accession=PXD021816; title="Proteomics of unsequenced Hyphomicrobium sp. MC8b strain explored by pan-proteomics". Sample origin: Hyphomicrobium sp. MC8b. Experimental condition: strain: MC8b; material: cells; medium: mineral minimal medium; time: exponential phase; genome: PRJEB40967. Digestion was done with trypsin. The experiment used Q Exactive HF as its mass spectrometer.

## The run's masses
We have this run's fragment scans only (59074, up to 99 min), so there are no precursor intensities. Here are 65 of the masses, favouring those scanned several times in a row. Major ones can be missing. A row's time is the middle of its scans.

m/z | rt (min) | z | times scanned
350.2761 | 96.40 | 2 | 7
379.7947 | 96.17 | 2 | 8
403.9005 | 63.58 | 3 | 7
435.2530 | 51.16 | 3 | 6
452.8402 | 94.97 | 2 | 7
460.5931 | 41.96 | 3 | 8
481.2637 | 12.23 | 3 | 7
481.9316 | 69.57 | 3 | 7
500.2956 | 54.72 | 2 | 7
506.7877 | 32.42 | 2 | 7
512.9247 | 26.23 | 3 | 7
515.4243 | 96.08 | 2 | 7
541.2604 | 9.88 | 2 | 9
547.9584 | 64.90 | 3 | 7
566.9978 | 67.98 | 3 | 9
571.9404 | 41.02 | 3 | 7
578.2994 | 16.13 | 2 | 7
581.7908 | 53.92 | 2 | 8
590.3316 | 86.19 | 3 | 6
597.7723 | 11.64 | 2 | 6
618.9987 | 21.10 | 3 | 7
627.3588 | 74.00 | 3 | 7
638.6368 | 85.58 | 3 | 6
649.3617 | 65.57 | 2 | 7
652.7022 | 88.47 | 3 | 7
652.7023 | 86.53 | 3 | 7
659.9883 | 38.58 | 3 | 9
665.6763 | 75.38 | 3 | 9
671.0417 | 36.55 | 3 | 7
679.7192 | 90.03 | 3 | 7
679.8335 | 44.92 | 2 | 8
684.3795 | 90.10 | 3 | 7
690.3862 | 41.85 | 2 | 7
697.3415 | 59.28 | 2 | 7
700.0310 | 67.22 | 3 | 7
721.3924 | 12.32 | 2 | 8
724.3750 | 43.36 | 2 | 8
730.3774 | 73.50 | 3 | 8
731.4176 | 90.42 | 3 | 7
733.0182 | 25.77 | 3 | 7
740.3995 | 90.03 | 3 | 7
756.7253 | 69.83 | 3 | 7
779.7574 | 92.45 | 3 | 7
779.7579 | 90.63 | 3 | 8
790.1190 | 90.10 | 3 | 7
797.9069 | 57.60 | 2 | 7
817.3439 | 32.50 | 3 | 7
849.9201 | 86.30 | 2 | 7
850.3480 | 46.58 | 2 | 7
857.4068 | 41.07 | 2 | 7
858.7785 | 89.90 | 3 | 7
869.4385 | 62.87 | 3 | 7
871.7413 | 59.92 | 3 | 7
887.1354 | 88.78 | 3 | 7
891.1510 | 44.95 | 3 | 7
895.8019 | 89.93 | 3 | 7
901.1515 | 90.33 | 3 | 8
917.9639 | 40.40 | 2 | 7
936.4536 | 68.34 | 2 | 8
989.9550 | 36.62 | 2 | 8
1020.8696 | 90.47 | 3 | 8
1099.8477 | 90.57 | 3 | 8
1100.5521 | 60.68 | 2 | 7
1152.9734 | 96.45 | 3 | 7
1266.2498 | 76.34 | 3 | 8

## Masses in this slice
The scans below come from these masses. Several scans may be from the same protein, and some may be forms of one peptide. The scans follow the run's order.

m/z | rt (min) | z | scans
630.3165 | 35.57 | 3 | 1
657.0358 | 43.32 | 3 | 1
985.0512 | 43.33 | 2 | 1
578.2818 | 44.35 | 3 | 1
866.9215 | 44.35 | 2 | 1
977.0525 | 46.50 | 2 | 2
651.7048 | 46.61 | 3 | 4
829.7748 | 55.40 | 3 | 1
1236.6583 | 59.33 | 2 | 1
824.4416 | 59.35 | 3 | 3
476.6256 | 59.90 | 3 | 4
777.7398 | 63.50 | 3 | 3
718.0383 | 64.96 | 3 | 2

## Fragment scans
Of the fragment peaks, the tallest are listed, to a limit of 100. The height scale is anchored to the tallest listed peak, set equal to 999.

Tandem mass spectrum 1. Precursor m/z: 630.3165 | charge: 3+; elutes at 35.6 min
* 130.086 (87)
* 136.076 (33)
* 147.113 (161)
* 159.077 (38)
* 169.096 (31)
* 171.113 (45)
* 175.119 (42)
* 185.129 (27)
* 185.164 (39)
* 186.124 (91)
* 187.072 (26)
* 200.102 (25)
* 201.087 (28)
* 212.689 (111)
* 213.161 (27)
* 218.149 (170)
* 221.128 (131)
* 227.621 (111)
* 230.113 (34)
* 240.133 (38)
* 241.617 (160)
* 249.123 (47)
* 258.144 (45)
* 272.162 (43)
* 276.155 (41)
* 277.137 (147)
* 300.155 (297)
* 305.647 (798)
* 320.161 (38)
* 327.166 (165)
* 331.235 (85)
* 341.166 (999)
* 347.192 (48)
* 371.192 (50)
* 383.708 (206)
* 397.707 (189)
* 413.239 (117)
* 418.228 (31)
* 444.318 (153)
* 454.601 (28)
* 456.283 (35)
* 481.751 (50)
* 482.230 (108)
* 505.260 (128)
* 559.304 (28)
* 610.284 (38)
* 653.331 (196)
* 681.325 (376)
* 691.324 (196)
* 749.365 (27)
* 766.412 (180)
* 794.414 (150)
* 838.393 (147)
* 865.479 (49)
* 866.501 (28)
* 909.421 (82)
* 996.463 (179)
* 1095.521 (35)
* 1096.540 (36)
Peaks accounted for: y1 +K at 147.113; y2 +E at 276.155; y3 +A at 347.192; y4 +A at 418.228; y5 +S at 505.260; y7 +GE at 691.324; y8 +F at 838.393; y9 +A at 909.421; y10 +S at 996.463; y11 +V at 1095.521; b4 at 482.230; b4²⁺ at 241.617; b5²⁺ +A at 277.137; b6 +G at 610.284; b6²⁺ at 305.647; b7 +A at 681.325; b7²⁺ at 341.166; b8 +I at 794.414; b8²⁺ at 397.707; y1-NH3 at 130.086; y2-H2O at 258.144; b10-H2O²⁺ at 481.751; a7 at 653.331; a8 at 766.412; int SA at 159.077; int AI at 185.129; int IV-CO at 185.164; int GE at 187.072; int AGA at 200.102; int AE at 201.087; int IV at 213.161; int SAA at 230.113
Plausible peptides:
1. RMGHAGAIVSAFGESAAEK 99%
From: Succinate--CoA ligase [ADP-forming] subunit alpha (sucD, A0A1I7NRM8, Hyphomicrobium facile)

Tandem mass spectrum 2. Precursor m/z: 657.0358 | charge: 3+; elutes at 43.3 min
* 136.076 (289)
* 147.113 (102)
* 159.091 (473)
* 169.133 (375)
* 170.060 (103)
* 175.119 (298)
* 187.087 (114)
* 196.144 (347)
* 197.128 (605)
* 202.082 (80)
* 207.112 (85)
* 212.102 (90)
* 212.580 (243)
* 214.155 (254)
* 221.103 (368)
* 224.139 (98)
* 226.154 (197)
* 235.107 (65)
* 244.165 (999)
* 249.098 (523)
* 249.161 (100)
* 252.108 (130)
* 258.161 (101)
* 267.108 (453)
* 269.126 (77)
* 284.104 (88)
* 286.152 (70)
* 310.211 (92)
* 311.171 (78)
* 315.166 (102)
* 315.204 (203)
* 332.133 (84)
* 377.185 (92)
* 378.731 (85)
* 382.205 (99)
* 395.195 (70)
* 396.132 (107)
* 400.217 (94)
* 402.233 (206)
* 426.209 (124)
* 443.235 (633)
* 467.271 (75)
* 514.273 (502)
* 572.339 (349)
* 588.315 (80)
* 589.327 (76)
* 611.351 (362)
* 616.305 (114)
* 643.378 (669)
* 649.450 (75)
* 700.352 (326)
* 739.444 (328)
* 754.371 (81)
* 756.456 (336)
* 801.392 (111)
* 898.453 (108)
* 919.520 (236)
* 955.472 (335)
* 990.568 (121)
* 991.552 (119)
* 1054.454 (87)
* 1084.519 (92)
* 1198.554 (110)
Peaks accounted for: y1 +K at 147.113; y2 +P at 244.165; y3 +A at 315.204; y4 +S at 402.233; y5²⁺ +L at 258.161; y6 +G at 572.339; y7 +A at 643.378; y8 +I at 756.456; y8²⁺ at 378.731; y9 +Y at 919.520; y10 +A at 990.568; b2 +EH at 267.108; y2-H2O at 226.154; y5-H2O²⁺ at 249.161; y8-NH3 at 739.444; b2-H2O at 249.098; b3-H2O at 396.132; int PVI at 310.211; imm. Y at 136.076
Plausible peptides:
1. EHM[Oxidation]KKPVIAYIAGLSAPK 99%
From: Succinate--CoA ligase [ADP-forming] subunit alpha (sucD, A0A1I7NRM8, Hyphomicrobium facile)

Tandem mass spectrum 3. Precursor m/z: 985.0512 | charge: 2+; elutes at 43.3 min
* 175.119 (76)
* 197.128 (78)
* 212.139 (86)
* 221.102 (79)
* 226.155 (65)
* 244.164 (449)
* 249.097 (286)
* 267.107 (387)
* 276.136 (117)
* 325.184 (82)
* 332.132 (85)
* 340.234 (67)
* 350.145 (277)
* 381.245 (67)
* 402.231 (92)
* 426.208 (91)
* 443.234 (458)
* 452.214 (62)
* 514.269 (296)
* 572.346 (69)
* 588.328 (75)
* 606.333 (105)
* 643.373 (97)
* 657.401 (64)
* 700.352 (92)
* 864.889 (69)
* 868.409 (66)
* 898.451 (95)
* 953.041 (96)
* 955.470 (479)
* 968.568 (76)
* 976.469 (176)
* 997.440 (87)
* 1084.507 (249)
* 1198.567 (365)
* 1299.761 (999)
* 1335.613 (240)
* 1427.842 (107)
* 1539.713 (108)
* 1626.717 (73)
The same neutral mass as scan 2, at another charge and at about the same time. Shared peaks include scan 2's b2, y2, y4 and y7.
Peaks accounted for: y2 +PK at 244.164; y4 +SA at 402.231; y7 +AGL at 643.373; y13 at 1299.761; y14 +K at 1427.842; b2 +EH at 267.107; y2-H2O at 226.155; b2-H2O at 249.097; b3-CH4SO at 350.145; b5-CH4SO at 606.333; parent-CH4SO²⁺ at 953.041; int PVIA at 381.245
Plausible peptides:
1. EHM[Oxidation]KKPVIAYIAGLSAPK 90%
From: Succinate--CoA ligase [ADP-forming] subunit alpha (sucD, A0A1I7NRM8, Hyphomicrobium facile)

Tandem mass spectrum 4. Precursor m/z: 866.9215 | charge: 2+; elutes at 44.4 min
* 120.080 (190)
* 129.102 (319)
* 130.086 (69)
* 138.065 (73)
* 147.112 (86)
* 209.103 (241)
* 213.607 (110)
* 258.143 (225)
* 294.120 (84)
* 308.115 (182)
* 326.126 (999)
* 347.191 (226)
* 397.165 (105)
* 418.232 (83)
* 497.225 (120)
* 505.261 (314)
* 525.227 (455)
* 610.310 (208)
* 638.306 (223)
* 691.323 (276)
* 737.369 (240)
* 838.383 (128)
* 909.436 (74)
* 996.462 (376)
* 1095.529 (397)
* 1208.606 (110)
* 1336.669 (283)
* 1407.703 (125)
Compared with scan 1, the neutral mass is about 156.10 Da lighter. The peaks in common include that scan's y3, y4, y5, y7, y8, y9, y10 and y11. Shifted by that mass: scan 1's b4 to 326.126 (b3 here), b7 to 525.227 (b6 here), b8 to 638.306 (b7 here).
Peaks accounted for: y1 +K at 147.112; y3 +AE at 347.191; y4 +A at 418.232; y5 +S at 505.261; y7 +GE at 691.323; y8 +F at 838.383; y9 +A at 909.436; y10 +S at 996.462; y11 +V at 1095.529; y12 +I at 1208.606; y14 +GA at 1336.669; y15 +A at 1407.703; b3 +MGH at 326.126; b4 +A at 397.165; b6 +GA at 525.227; b7 +I at 638.306; b8 +V at 737.369; y1-H2O at 129.102; y1-NH3 at 130.086; y2-H2O at 258.143; b3-H2O at 308.115; a6 at 497.225; a7 at 610.310; int HA at 209.103; imm. F at 120.080
Plausible peptides:
1. MGHAGAIVSAFGESAAEK 99%
From: Succinate--CoA ligase [ADP-forming] subunit alpha (sucD, A0A1I7NRM8, Hyphomicrobium facile)

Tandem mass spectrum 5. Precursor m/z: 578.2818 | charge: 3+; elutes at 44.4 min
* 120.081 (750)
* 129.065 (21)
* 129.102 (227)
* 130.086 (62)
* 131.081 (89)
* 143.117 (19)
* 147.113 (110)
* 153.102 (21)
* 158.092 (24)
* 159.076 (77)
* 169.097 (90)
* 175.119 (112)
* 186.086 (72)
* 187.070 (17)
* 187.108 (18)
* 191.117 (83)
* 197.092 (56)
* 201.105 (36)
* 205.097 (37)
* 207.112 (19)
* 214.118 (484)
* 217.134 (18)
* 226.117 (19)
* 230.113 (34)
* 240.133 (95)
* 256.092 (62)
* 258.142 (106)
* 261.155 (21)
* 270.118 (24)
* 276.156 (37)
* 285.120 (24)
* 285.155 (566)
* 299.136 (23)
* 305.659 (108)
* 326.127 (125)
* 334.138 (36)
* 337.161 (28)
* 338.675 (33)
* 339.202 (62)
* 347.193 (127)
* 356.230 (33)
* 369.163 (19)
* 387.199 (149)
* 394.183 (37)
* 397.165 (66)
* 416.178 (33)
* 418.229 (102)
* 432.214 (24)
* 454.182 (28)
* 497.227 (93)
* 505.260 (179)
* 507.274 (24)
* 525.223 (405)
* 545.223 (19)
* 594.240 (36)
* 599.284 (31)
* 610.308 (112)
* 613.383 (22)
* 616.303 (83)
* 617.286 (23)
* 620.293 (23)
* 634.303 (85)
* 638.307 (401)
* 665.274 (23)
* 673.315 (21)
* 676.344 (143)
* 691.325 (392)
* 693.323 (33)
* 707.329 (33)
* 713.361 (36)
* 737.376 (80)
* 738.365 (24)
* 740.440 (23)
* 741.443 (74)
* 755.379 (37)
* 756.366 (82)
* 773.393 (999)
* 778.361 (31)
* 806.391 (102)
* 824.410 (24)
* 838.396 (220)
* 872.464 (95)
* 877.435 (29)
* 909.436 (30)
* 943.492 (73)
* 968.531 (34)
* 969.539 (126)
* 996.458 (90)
Same neutral mass as scan 4, at another charge and at about the same time. Recurring here: that scan's y1, y3, y4, y5, y7, y8, y9 and y10.
Peaks accounted for: y1 +K at 147.113; y2 +E at 276.156; y3 +A at 347.193; y4 +A at 418.229; y5 +S at 505.260; y6 +E at 634.303; y7 +G at 691.325; y8 +F at 838.396; y9 +A at 909.436; y10 +S at 996.458; b3 +MGH at 326.127; b4 +A at 397.165; b5 +G at 454.182; b6 +A at 525.223; b7 +I at 638.307; b8 +V at 737.376; b9 +S at 824.410; y1-H2O at 129.102; y1-NH3 at 130.086; y2-H2O at 258.142; y4-NH3²⁺ at 201.105; y7-H2O at 673.315; y7-H2O²⁺ at 337.161; b7-H2O at 620.293; b9-H2O at 806.391; b10-H2O at 877.435; a6 at 497.227; a7 at 610.308; int AG at 129.065; int SA-CO at 131.081; int SA at 159.076; int VS-H2O at 169.097; int GE at 187.070; int VS at 187.108; int FG at 205.097; int SAA at 230.113; int FGE at 334.138; imm. F at 120.081
Plausible peptides:
1. MGHAGAIVSAFGESAAEK 99%
From: Succinate--CoA ligase [ADP-forming] subunit alpha (sucD, A0A1I7NRM8, Hyphomicrobium facile)

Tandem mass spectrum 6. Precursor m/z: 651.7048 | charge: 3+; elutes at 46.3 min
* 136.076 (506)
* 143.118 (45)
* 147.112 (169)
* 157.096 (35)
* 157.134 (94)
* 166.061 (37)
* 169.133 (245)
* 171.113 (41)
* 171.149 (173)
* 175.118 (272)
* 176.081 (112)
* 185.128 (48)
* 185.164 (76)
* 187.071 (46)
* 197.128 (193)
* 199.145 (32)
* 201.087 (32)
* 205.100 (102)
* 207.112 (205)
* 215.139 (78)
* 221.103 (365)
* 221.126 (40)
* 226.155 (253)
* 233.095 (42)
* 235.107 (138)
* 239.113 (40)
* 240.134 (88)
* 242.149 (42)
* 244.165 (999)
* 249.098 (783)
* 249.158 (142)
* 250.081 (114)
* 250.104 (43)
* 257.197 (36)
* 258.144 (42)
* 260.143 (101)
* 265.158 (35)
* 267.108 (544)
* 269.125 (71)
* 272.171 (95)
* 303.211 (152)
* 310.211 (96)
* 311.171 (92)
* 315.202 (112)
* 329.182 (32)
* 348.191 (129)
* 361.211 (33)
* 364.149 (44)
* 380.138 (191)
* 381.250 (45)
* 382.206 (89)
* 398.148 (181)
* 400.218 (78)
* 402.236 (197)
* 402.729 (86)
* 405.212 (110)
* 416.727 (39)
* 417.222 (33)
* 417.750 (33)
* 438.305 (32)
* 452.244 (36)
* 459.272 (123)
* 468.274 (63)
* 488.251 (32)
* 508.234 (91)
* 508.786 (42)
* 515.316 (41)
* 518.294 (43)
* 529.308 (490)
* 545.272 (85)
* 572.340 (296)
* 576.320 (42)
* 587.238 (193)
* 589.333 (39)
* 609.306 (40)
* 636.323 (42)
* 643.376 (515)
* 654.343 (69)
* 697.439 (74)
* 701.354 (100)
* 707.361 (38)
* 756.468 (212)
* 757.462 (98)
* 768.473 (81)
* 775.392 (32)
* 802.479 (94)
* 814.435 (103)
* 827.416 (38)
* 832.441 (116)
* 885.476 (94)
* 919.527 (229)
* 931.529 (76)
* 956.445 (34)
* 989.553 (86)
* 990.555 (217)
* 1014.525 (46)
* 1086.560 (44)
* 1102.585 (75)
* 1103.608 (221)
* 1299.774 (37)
Relative to scan 2, the neutral mass is about 15.99 Da lighter. Shared peaks include scan 2's y2, y3, y4, y6, y7, y8, y9 and y10.
Peaks accounted for: y1 +K at 147.112; y2 +P at 244.165; y3 +A at 315.202; y4 +S at 402.236; y5 +L at 515.316; y6 +G at 572.340; y7 +A at 643.376; y8 +I at 756.468; y9 +Y at 919.527; y10 +A at 990.555; y13 +PVI at 1299.774; b2 +EH at 267.108; b3 +M at 398.148; b5 +KK at 654.343; y2-H2O at 226.155; y5-H2O²⁺ at 249.158; b2-H2O at 249.098; b3-H2O at 380.138; b4-H2O at 508.234; b5-H2O at 636.323; b7-H2O at 832.441; b7-H2O²⁺ at 416.727; b7-NH3²⁺ at 417.222; b9-H2O²⁺ at 508.786; a2 at 239.113; int GL-CO at 143.118; int IA-CO at 157.134; int PV-CO at 169.133; int GL at 171.113; int IA at 185.128; int PV at 197.128; int AY-CO at 207.112; int AY at 235.107; int GLS-H2O at 240.134; int IAG at 242.149; int KK at 257.197; int GLS at 258.144; int MK at 260.143; int PVI at 310.211; int AGLS at 329.182; int IAY at 348.191; int PVIA at 381.250; int YIAG at 405.212; int KPVI at 438.305; imm. Y at 136.076
Plausible peptides:
1. EHMKKPVIAYIAGLSAPK 99%
From: Succinate--CoA ligase [ADP-forming] subunit alpha (sucD, A0A1I7NRM8, Hyphomicrobium facile)

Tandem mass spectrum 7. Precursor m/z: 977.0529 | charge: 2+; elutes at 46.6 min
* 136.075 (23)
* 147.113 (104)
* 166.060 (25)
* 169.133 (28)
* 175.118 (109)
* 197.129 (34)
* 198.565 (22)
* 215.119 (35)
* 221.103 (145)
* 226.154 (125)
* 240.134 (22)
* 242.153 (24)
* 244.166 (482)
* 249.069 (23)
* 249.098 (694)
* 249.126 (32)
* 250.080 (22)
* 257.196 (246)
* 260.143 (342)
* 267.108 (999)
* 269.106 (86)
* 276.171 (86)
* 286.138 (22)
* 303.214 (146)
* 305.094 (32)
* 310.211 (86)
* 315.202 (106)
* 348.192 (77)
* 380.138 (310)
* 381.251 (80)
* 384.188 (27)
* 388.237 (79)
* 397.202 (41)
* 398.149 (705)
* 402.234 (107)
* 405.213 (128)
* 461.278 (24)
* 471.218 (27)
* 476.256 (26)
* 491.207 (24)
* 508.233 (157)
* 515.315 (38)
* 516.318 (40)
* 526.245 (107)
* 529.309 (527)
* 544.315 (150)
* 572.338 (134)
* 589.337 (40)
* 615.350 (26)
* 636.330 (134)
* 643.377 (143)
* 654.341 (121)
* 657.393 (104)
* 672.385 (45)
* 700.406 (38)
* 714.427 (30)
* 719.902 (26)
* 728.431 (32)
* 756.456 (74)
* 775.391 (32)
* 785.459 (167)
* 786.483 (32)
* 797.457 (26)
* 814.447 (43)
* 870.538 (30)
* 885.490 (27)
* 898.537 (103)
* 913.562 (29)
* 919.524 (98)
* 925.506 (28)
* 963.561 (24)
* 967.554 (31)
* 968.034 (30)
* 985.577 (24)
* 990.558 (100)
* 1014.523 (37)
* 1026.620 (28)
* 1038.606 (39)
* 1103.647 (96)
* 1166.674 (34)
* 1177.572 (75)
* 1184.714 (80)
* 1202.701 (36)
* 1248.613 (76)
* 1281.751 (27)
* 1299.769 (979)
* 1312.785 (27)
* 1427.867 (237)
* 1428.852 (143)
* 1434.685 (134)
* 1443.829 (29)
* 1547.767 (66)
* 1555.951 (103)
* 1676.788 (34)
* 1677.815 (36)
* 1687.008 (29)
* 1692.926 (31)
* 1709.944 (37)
Same neutral mass as scan 6, at another charge and at about the same time. Recurring here: that scan's y4, y5, y6, y7, y8, y9, y10 and y13.
Peaks accounted for: y1 +K at 147.113; y2 +P at 244.166; y3 +A at 315.202; y4 +S at 402.234; y5 +L at 515.315; y6 +G at 572.338; y7 +A at 643.377; y8 +I at 756.456; y9 +Y at 919.524; y10 +A at 990.558; y11 +I at 1103.647; y12 +V at 1202.701; y13 +P at 1299.769; y14 +K at 1427.867; y14²⁺ at 714.427; y15 +K at 1555.951; y16 +M at 1687.008; b2 +EH at 267.108; b3 +M at 398.149; b4 +K at 526.245; b5 +K at 654.341; b13²⁺ at 719.902; b16 +LSA at 1709.944; y2-H2O at 226.154; y12-H2O at 1184.714; y13-H2O at 1281.751; b2-H2O at 249.098; b3-H2O at 380.138; b4-H2O at 508.233; b5-H2O at 636.330; b16-NH3 at 1692.926; parent-H2O²⁺ at 968.034; int PV-CO at 169.133; int PV at 197.129; int KK at 257.196; int MK at 260.143; int HM at 269.106; int PVI at 310.211; int IAY at 348.192; int PVIA at 381.251; int MKK at 388.237; int HMK at 397.202; int YIAG at 405.213; int IAYI at 461.278; int PVIAY at 544.315; int PVIAYI at 657.393; imm. Y at 136.075
Plausible peptides:
1. EHMKKPVIAYIAGLSAPK 99%
From: Succinate--CoA ligase [ADP-forming] subunit alpha (sucD, A0A1I7NRM8, Hyphomicrobium facile)

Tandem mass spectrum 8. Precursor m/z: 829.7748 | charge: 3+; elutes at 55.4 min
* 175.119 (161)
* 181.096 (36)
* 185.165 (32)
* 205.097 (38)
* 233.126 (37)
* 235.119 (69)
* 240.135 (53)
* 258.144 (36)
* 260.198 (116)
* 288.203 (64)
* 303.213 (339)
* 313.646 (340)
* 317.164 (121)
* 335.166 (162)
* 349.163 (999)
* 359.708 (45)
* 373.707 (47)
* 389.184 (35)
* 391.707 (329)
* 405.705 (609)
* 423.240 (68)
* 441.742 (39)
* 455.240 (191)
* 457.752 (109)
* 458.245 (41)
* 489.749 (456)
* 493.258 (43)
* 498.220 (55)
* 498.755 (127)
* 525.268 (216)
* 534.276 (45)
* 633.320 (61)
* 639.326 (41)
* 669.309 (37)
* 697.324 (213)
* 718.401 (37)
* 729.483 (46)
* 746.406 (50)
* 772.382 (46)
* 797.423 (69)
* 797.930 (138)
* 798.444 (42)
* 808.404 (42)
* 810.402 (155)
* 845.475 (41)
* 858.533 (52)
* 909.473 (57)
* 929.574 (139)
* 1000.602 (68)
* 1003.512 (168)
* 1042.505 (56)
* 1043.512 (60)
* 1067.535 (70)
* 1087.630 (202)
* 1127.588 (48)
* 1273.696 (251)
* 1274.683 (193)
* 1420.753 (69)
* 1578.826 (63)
Peaks accounted for: y2 +LK at 260.198; y6 at 729.483; y7 +E at 858.533; y8 +A at 929.574; y9 +A at 1000.602; y10 +S at 1087.630; y12 +GE at 1273.696; y13 +F at 1420.753; y14²⁺ +A at 746.406; y15 +S at 1578.826; b4 at 498.220; b6²⁺ +AG at 313.646; b7 +A at 697.324; b7²⁺ at 349.163; b8 +I at 810.402; b8²⁺ at 405.705; b9 +V at 909.473; b9²⁺ at 455.240; b10²⁺ +S at 498.755; b11 +A at 1067.535; b11²⁺ at 534.276; b7-CH4SO at 633.320; b9-CH4SO at 845.475; b10-H2O²⁺ at 489.749; b11-H2O²⁺ at 525.268; int FG at 205.097; int EK-H2O at 240.135; int EK at 258.144
Plausible peptides:
1. RM[Oxidation]GHAGAIVSAFGESAAEKVEILK 99%
From: Succinate--CoA ligase [ADP-forming] subunit alpha (sucD, A0A1I7NRM8, Hyphomicrobium facile)

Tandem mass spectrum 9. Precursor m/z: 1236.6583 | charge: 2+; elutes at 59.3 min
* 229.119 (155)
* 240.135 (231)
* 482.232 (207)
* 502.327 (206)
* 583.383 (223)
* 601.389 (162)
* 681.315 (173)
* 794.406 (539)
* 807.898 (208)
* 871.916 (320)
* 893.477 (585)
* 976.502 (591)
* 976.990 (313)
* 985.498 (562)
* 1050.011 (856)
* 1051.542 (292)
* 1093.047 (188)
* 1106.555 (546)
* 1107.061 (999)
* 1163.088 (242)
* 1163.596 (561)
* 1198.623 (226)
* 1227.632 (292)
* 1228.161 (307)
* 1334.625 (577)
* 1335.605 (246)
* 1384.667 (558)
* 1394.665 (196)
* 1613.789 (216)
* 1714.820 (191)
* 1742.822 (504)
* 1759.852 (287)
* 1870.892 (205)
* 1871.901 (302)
Peaks accounted for: y4 at 502.327; y5 +V at 601.389; b4 at 482.232; b7 +AGA at 681.315; b8 +I at 794.406; b9 +V at 893.477; b11 +SA at 1051.542; b12 +F at 1198.623; b14 +GE at 1384.667; b17 +SAA at 1613.789; b18 +E at 1742.822; b18²⁺ at 871.916; b19 +K at 1870.892; b20²⁺ +V at 985.498; b21²⁺ +E at 1050.011; b22²⁺ +I at 1106.555; b23²⁺ +L at 1163.088; y5-H2O at 583.383; b20-H2O²⁺ at 976.502; b20-NH3²⁺ at 976.990; a18 at 1714.820; parent-NH3²⁺ at 1227.632; int VE at 229.119; b22²⁺ iso1 at 1107.061; b23²⁺ iso1 at 1163.596; b19 iso1 at 1871.901
Plausible peptides:
1. RMGHAGAIVSAFGESAAEKVEILK with an M+1 precursor 99%
From: Succinate--CoA ligase [ADP-forming] subunit alpha (sucD, A0A1I7NRM8, Hyphomicrobium facile)

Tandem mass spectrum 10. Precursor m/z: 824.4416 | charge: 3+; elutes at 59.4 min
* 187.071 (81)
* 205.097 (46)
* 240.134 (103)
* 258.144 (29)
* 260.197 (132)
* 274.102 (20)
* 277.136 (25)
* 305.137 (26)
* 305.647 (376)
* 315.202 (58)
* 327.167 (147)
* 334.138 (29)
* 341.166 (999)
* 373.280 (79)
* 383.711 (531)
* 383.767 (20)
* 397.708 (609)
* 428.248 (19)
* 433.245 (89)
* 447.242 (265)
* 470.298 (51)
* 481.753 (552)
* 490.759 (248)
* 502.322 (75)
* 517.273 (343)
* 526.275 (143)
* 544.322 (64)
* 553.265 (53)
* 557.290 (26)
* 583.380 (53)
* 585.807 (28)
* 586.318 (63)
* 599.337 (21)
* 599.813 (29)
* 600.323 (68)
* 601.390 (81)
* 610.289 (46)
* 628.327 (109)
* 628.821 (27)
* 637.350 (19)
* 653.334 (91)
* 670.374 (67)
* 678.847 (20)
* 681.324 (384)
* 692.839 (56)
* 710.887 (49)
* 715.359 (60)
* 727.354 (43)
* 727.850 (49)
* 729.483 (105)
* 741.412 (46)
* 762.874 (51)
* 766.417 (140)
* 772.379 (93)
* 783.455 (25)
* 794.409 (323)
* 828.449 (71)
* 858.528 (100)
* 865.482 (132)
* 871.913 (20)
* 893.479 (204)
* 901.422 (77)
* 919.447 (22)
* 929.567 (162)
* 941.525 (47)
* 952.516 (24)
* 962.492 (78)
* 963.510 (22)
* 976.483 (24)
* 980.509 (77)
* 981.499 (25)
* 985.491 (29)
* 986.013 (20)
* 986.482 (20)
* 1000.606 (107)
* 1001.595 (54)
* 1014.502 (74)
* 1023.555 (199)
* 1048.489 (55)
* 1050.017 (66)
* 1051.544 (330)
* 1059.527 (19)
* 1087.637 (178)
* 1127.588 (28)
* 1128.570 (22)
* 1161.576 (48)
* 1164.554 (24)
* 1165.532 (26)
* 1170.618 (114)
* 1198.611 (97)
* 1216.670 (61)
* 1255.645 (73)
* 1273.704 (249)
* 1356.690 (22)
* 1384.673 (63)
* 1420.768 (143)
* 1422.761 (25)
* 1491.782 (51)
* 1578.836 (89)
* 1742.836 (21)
Relative to scan 8, this peptide measures about 16.00 Da lighter. Recurring here: scan 8's y6, y7, y8, y9, y10, y12, y13 and y15. Moved by the same mass, divided by the ion's charge: that scan's b6²⁺ to 305.647, b7 to 681.324, b7²⁺ to 341.166, b8 to 794.409, b8²⁺ to 397.708.
Peaks accounted for: y2 +LK at 260.197; y3 +I at 373.280; y4 +E at 502.322; y5 +V at 601.390; y6 +K at 729.483; y7 +E at 858.528; y8 +A at 929.567; y9 +A at 1000.606; y10 +S at 1087.637; y10²⁺ at 544.322; y11 +E at 1216.670; y12 +G at 1273.704; y12²⁺ at 637.350; y13 +F at 1420.768; y13²⁺ at 710.887; y15 +SA at 1578.836; b5 at 553.265; b5²⁺ at 277.136; b6 +G at 610.289; b6²⁺ at 305.647; b7 +A at 681.324; b7²⁺ at 341.166; b8 +I at 794.409; b8²⁺ at 397.708; b9 +V at 893.479; b9²⁺ at 447.242; b10 +S at 980.509; b10²⁺ at 490.759; b11 +A at 1051.544; b11²⁺ at 526.275; b12 +F at 1198.611; b12²⁺ at 599.813; b13 +G at 1255.645; b13²⁺ at 628.327; b14 +E at 1384.673; b14²⁺ at 692.839; b18 at 1742.836; b18²⁺ at 871.913; b20²⁺ +KV at 985.491; b21²⁺ +E at 1050.017; y5-H2O at 583.380; y11-NH3²⁺ at 600.323; b10-H2O at 962.492; b10-H2O²⁺ at 481.753; b11-H2O²⁺ at 517.273; b15-H2O²⁺ at 727.354; b15-NH3²⁺ at 727.850; b16-H2O²⁺ at 762.874; b20-H2O²⁺ at 976.483; a7 at 653.334; a8 at 766.417; a9 at 865.482; a10 at 952.516; a11 at 1023.555; a12 at 1170.618; a14 at 1356.690; int GE at 187.071; int FG at 205.097; int EK-H2O at 240.134; int EK at 258.144; int GES at 274.102; int FGE at 334.138; int AEKV at 428.248; int KVEI at 470.298
Plausible peptides:
1. RMGHAGAIVSAFGESAAEKVEILK 99%
From: Succinate--CoA ligase [ADP-forming] subunit alpha (sucD, A0A1I7NRM8, Hyphomicrobium facile)

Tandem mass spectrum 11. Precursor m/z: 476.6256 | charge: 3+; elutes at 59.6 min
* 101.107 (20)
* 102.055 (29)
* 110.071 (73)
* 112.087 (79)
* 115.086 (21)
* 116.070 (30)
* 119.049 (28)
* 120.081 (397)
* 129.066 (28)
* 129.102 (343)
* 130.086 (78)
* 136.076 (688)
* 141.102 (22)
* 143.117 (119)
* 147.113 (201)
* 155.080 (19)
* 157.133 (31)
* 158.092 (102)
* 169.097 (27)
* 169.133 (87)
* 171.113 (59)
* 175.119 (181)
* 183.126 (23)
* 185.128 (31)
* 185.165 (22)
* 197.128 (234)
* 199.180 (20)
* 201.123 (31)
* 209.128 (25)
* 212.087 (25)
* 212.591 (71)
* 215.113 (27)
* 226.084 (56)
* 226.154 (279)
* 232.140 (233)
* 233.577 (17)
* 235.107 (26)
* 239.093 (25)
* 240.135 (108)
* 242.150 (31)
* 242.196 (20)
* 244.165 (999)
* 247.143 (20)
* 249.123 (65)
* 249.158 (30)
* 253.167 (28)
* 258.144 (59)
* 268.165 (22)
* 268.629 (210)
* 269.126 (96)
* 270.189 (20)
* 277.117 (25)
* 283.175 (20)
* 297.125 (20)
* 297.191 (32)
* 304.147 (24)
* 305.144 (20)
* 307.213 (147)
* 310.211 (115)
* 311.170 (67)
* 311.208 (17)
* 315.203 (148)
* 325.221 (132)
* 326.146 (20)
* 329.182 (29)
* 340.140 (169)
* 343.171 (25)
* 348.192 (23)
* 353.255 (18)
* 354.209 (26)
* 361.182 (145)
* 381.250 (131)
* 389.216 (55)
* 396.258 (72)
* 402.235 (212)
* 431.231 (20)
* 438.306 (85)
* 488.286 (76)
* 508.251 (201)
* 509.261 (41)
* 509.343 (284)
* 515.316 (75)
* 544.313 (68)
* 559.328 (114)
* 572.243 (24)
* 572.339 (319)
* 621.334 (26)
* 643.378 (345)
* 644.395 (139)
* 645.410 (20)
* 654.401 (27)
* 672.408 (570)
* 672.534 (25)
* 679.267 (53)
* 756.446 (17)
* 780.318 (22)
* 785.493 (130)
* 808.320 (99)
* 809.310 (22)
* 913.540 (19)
Against scan 7, the neutral mass is about 525.24 Da lighter. Recurring here: scan 7's y1, y2, y3, y4, y5, y6, y7 and y8.
Peaks accounted for: y1 +K at 147.113; y2 +P at 244.165; y3 +A at 315.203; y4 +S at 402.235; y5 +L at 515.316; y6 +G at 572.339; y7 +A at 643.378; y8 +I at 756.446; b2 +KP at 226.154; b3 +V at 325.221; b4 +I at 438.306; b5 +A at 509.343; b6 +Y at 672.408; b7 +I at 785.493; b9 +AG at 913.540; y1-H2O at 129.102; y1-NH3 at 130.086; y3-H2O at 297.191; y5-H2O²⁺ at 249.158; b2-NH3 at 209.128; b3-H2O at 307.213; b6-H2O at 654.401; a1 at 101.107; int AG at 129.066; int AP-CO at 141.102; int GL-CO at 143.117; int IA-CO at 157.133; int AP at 169.097; int PV-CO at 169.133; int GL at 171.113; int IA at 185.128; int PV at 197.128; int LS at 201.123; int AY at 235.107; int GLS-H2O at 240.135; int IAG at 242.150; int GLS at 258.144; int PVI at 310.211; int AGLS at 329.182; int IAY at 348.192; int PVIA at 381.250; int PVIAY at 544.313; imm. Y at 136.076
Plausible peptides:
1. KPVIAYIAGLSAPK 99%
From: Succinate--CoA ligase [ADP-forming] subunit alpha (sucD, A0A1I7NRM8, Hyphomicrobium facile)

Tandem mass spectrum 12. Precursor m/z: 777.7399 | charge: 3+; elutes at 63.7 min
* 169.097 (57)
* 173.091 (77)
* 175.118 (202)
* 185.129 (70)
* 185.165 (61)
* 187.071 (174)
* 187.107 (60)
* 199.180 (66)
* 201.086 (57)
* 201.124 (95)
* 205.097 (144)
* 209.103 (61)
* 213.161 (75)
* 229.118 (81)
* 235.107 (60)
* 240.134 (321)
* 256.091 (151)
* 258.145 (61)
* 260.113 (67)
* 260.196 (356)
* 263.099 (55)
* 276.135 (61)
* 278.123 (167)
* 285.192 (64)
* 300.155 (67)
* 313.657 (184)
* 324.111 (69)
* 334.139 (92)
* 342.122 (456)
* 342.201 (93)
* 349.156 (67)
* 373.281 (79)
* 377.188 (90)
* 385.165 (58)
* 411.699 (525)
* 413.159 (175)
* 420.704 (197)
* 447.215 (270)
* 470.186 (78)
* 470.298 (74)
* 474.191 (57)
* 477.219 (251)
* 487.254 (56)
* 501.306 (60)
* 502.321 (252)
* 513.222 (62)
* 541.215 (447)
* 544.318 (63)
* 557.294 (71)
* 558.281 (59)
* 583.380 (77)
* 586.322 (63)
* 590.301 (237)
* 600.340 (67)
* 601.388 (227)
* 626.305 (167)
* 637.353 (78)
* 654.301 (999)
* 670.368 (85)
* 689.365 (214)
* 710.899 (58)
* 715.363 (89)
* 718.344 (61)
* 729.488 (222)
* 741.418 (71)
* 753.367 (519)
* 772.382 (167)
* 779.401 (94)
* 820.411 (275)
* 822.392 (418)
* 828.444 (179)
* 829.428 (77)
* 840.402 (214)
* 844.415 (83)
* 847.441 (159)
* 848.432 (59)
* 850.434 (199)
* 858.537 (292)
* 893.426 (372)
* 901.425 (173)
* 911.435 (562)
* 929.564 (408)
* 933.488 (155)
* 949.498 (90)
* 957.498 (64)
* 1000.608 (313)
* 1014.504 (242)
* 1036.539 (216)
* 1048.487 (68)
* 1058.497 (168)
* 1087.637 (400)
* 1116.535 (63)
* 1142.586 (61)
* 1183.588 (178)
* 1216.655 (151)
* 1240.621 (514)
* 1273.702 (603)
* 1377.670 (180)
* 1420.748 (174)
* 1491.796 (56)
Compared with scan 8, this peptide measures about 156.10 Da lighter. Recurring here: scan 8's y2, y6, y7, y8, y9, y10, y12 and y13. Moved by the same mass, divided by the ion's charge: scan 8's b4 to 342.122 (b3 here), b7 to 541.215 (b6 here), b8 to 654.301 (b7 here), b9 to 753.367 (b8 here), b9²⁺ to 377.188 (b8²⁺ here).
Peaks accounted for: y2 +LK at 260.196; y3 +I at 373.281; y4 +E at 502.321; y5 +V at 601.388; y6 +K at 729.488; y7 +E at 858.537; y8 +A at 929.564; y9 +A at 1000.608; y10 +S at 1087.637; y10²⁺ at 544.318; y11 +E at 1216.655; y12 +G at 1273.702; y12²⁺ at 637.353; y13 +F at 1420.748; y13²⁺ at 710.899; y14 +A at 1491.796; b3 +M[Oxidation]GH at 342.122; b4 +A at 413.159; b5 +G at 470.186; b6 +A at 541.215; b7 +I at 654.301; b8 +V at 753.367; b8²⁺ at 377.188; b9 +S at 840.402; b9²⁺ at 420.704; b10 +A at 911.435; b11 +F at 1058.497; y5-H2O at 583.380; y11-NH3²⁺ at 600.340; b3-CH4SO at 278.123; b3-H2O at 324.111; b6-CH4SO at 477.219; b7-CH4SO at 590.301; b9-H2O at 822.392; b9-H2O²⁺ at 411.699; b10-CH4SO at 847.441; b10-H2O at 893.426; b10-H2O²⁺ at 447.215; a4 at 385.165; a6 at 513.222; a7 at 626.305; int VS-H2O at 169.097; int AE-CO at 173.091; int AI at 185.129; int IV-CO at 185.165; int GE at 187.071; int VS at 187.107; int AE at 201.086; int VE-CO at 201.124; int FG at 205.097; int HA at 209.103; int IV at 213.161; int VE at 229.118; int EK-H2O at 240.134; int EK at 258.145; int AFG at 276.135; int FGE at 334.139; int VEI at 342.201; int KVEI at 470.298
Plausible peptides:
1. M[Oxidation]GHAGAIVSAFGESAAEKVEILK 98%
From: Succinate--CoA ligase [ADP-forming] subunit alpha (sucD, A0A1I7NRM8, Hyphomicrobium facile)

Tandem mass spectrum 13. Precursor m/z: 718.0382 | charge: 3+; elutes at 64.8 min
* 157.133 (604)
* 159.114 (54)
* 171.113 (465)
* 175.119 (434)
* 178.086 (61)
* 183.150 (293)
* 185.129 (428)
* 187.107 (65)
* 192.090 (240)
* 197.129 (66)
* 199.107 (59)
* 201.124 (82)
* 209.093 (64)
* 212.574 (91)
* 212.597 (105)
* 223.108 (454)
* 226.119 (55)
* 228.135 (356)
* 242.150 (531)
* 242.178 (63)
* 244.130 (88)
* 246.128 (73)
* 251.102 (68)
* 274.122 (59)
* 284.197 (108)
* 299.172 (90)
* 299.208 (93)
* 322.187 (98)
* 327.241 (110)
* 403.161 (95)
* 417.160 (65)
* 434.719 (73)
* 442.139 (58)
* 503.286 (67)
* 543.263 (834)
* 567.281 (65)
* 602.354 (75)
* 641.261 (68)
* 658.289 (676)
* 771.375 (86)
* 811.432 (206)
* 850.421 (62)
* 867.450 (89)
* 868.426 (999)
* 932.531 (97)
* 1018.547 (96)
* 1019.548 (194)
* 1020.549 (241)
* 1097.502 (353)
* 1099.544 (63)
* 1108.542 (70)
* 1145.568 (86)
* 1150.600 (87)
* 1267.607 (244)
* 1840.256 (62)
Peaks accounted for: y1 +R at 175.119; y5 at 543.263; y6 +N[Deamidated] at 658.289; y7 +I at 771.375; y8 +P at 868.426; y8²⁺ at 434.719; y11 +GGD at 1097.502; y13 +GI at 1267.607; b2 +AL at 185.129; b3 +G at 242.150; y6-NH3 at 641.261; y8-H2O at 850.421; a2 at 157.133; int VS-CO at 159.114; int LG at 171.113; int VS at 187.107; int GVS-H2O at 226.119; int GIG at 228.135; int GVS at 244.130; int LGI at 284.197
Plausible peptides:
1. ALGIGVSTSVGIGGDPIN[Deamidated]GSSHR 90%
From: Succinate--CoA ligase [ADP-forming] subunit alpha (sucD, A0A1I7NRM8, Hyphomicrobium facile)

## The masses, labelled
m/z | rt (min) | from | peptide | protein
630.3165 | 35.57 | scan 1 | RMGHAGAIVSAFGESAAEK | sucD
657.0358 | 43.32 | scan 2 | EHM[Oxidation]KKPVIAYIAGLSAPK | sucD
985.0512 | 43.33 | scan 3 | EHM[Oxidation]KKPVIAYIAGLSAPK | sucD
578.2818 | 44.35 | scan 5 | MGHAGAIVSAFGESAAEK | sucD
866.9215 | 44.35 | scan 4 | MGHAGAIVSAFGESAAEK | sucD
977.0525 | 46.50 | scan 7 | EHMKKPVIAYIAGLSAPK | sucD
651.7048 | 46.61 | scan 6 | EHMKKPVIAYIAGLSAPK | sucD
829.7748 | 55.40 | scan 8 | RM[Oxidation]GHAGAIVSAFGESAAEKVEILK | sucD
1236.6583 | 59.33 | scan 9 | RMGHAGAIVSAFGESAAEKVEILK with an M+1 precursor | sucD
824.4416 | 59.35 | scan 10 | RMGHAGAIVSAFGESAAEKVEILK | sucD
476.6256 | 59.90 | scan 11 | KPVIAYIAGLSAPK | sucD
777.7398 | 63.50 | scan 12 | M[Oxidation]GHAGAIVSAFGESAAEKVEILK | sucD
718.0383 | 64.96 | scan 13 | ALGIGVSTSVGIGGDPIN[Deamidated]GSSHR | sucD

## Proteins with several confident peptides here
- Scans 1, 2, 3, 4, 5, 6, 7, 8, 9, 10, 11, 12 and 13: 7 peptides of Succinate--CoA ligase [ADP-forming] subunit alpha (sucD, A0A1I7NRM8, Hyphomicrobium facile). These scans cover residues 171-193, 228-245 and 248-271 of its 299 residues.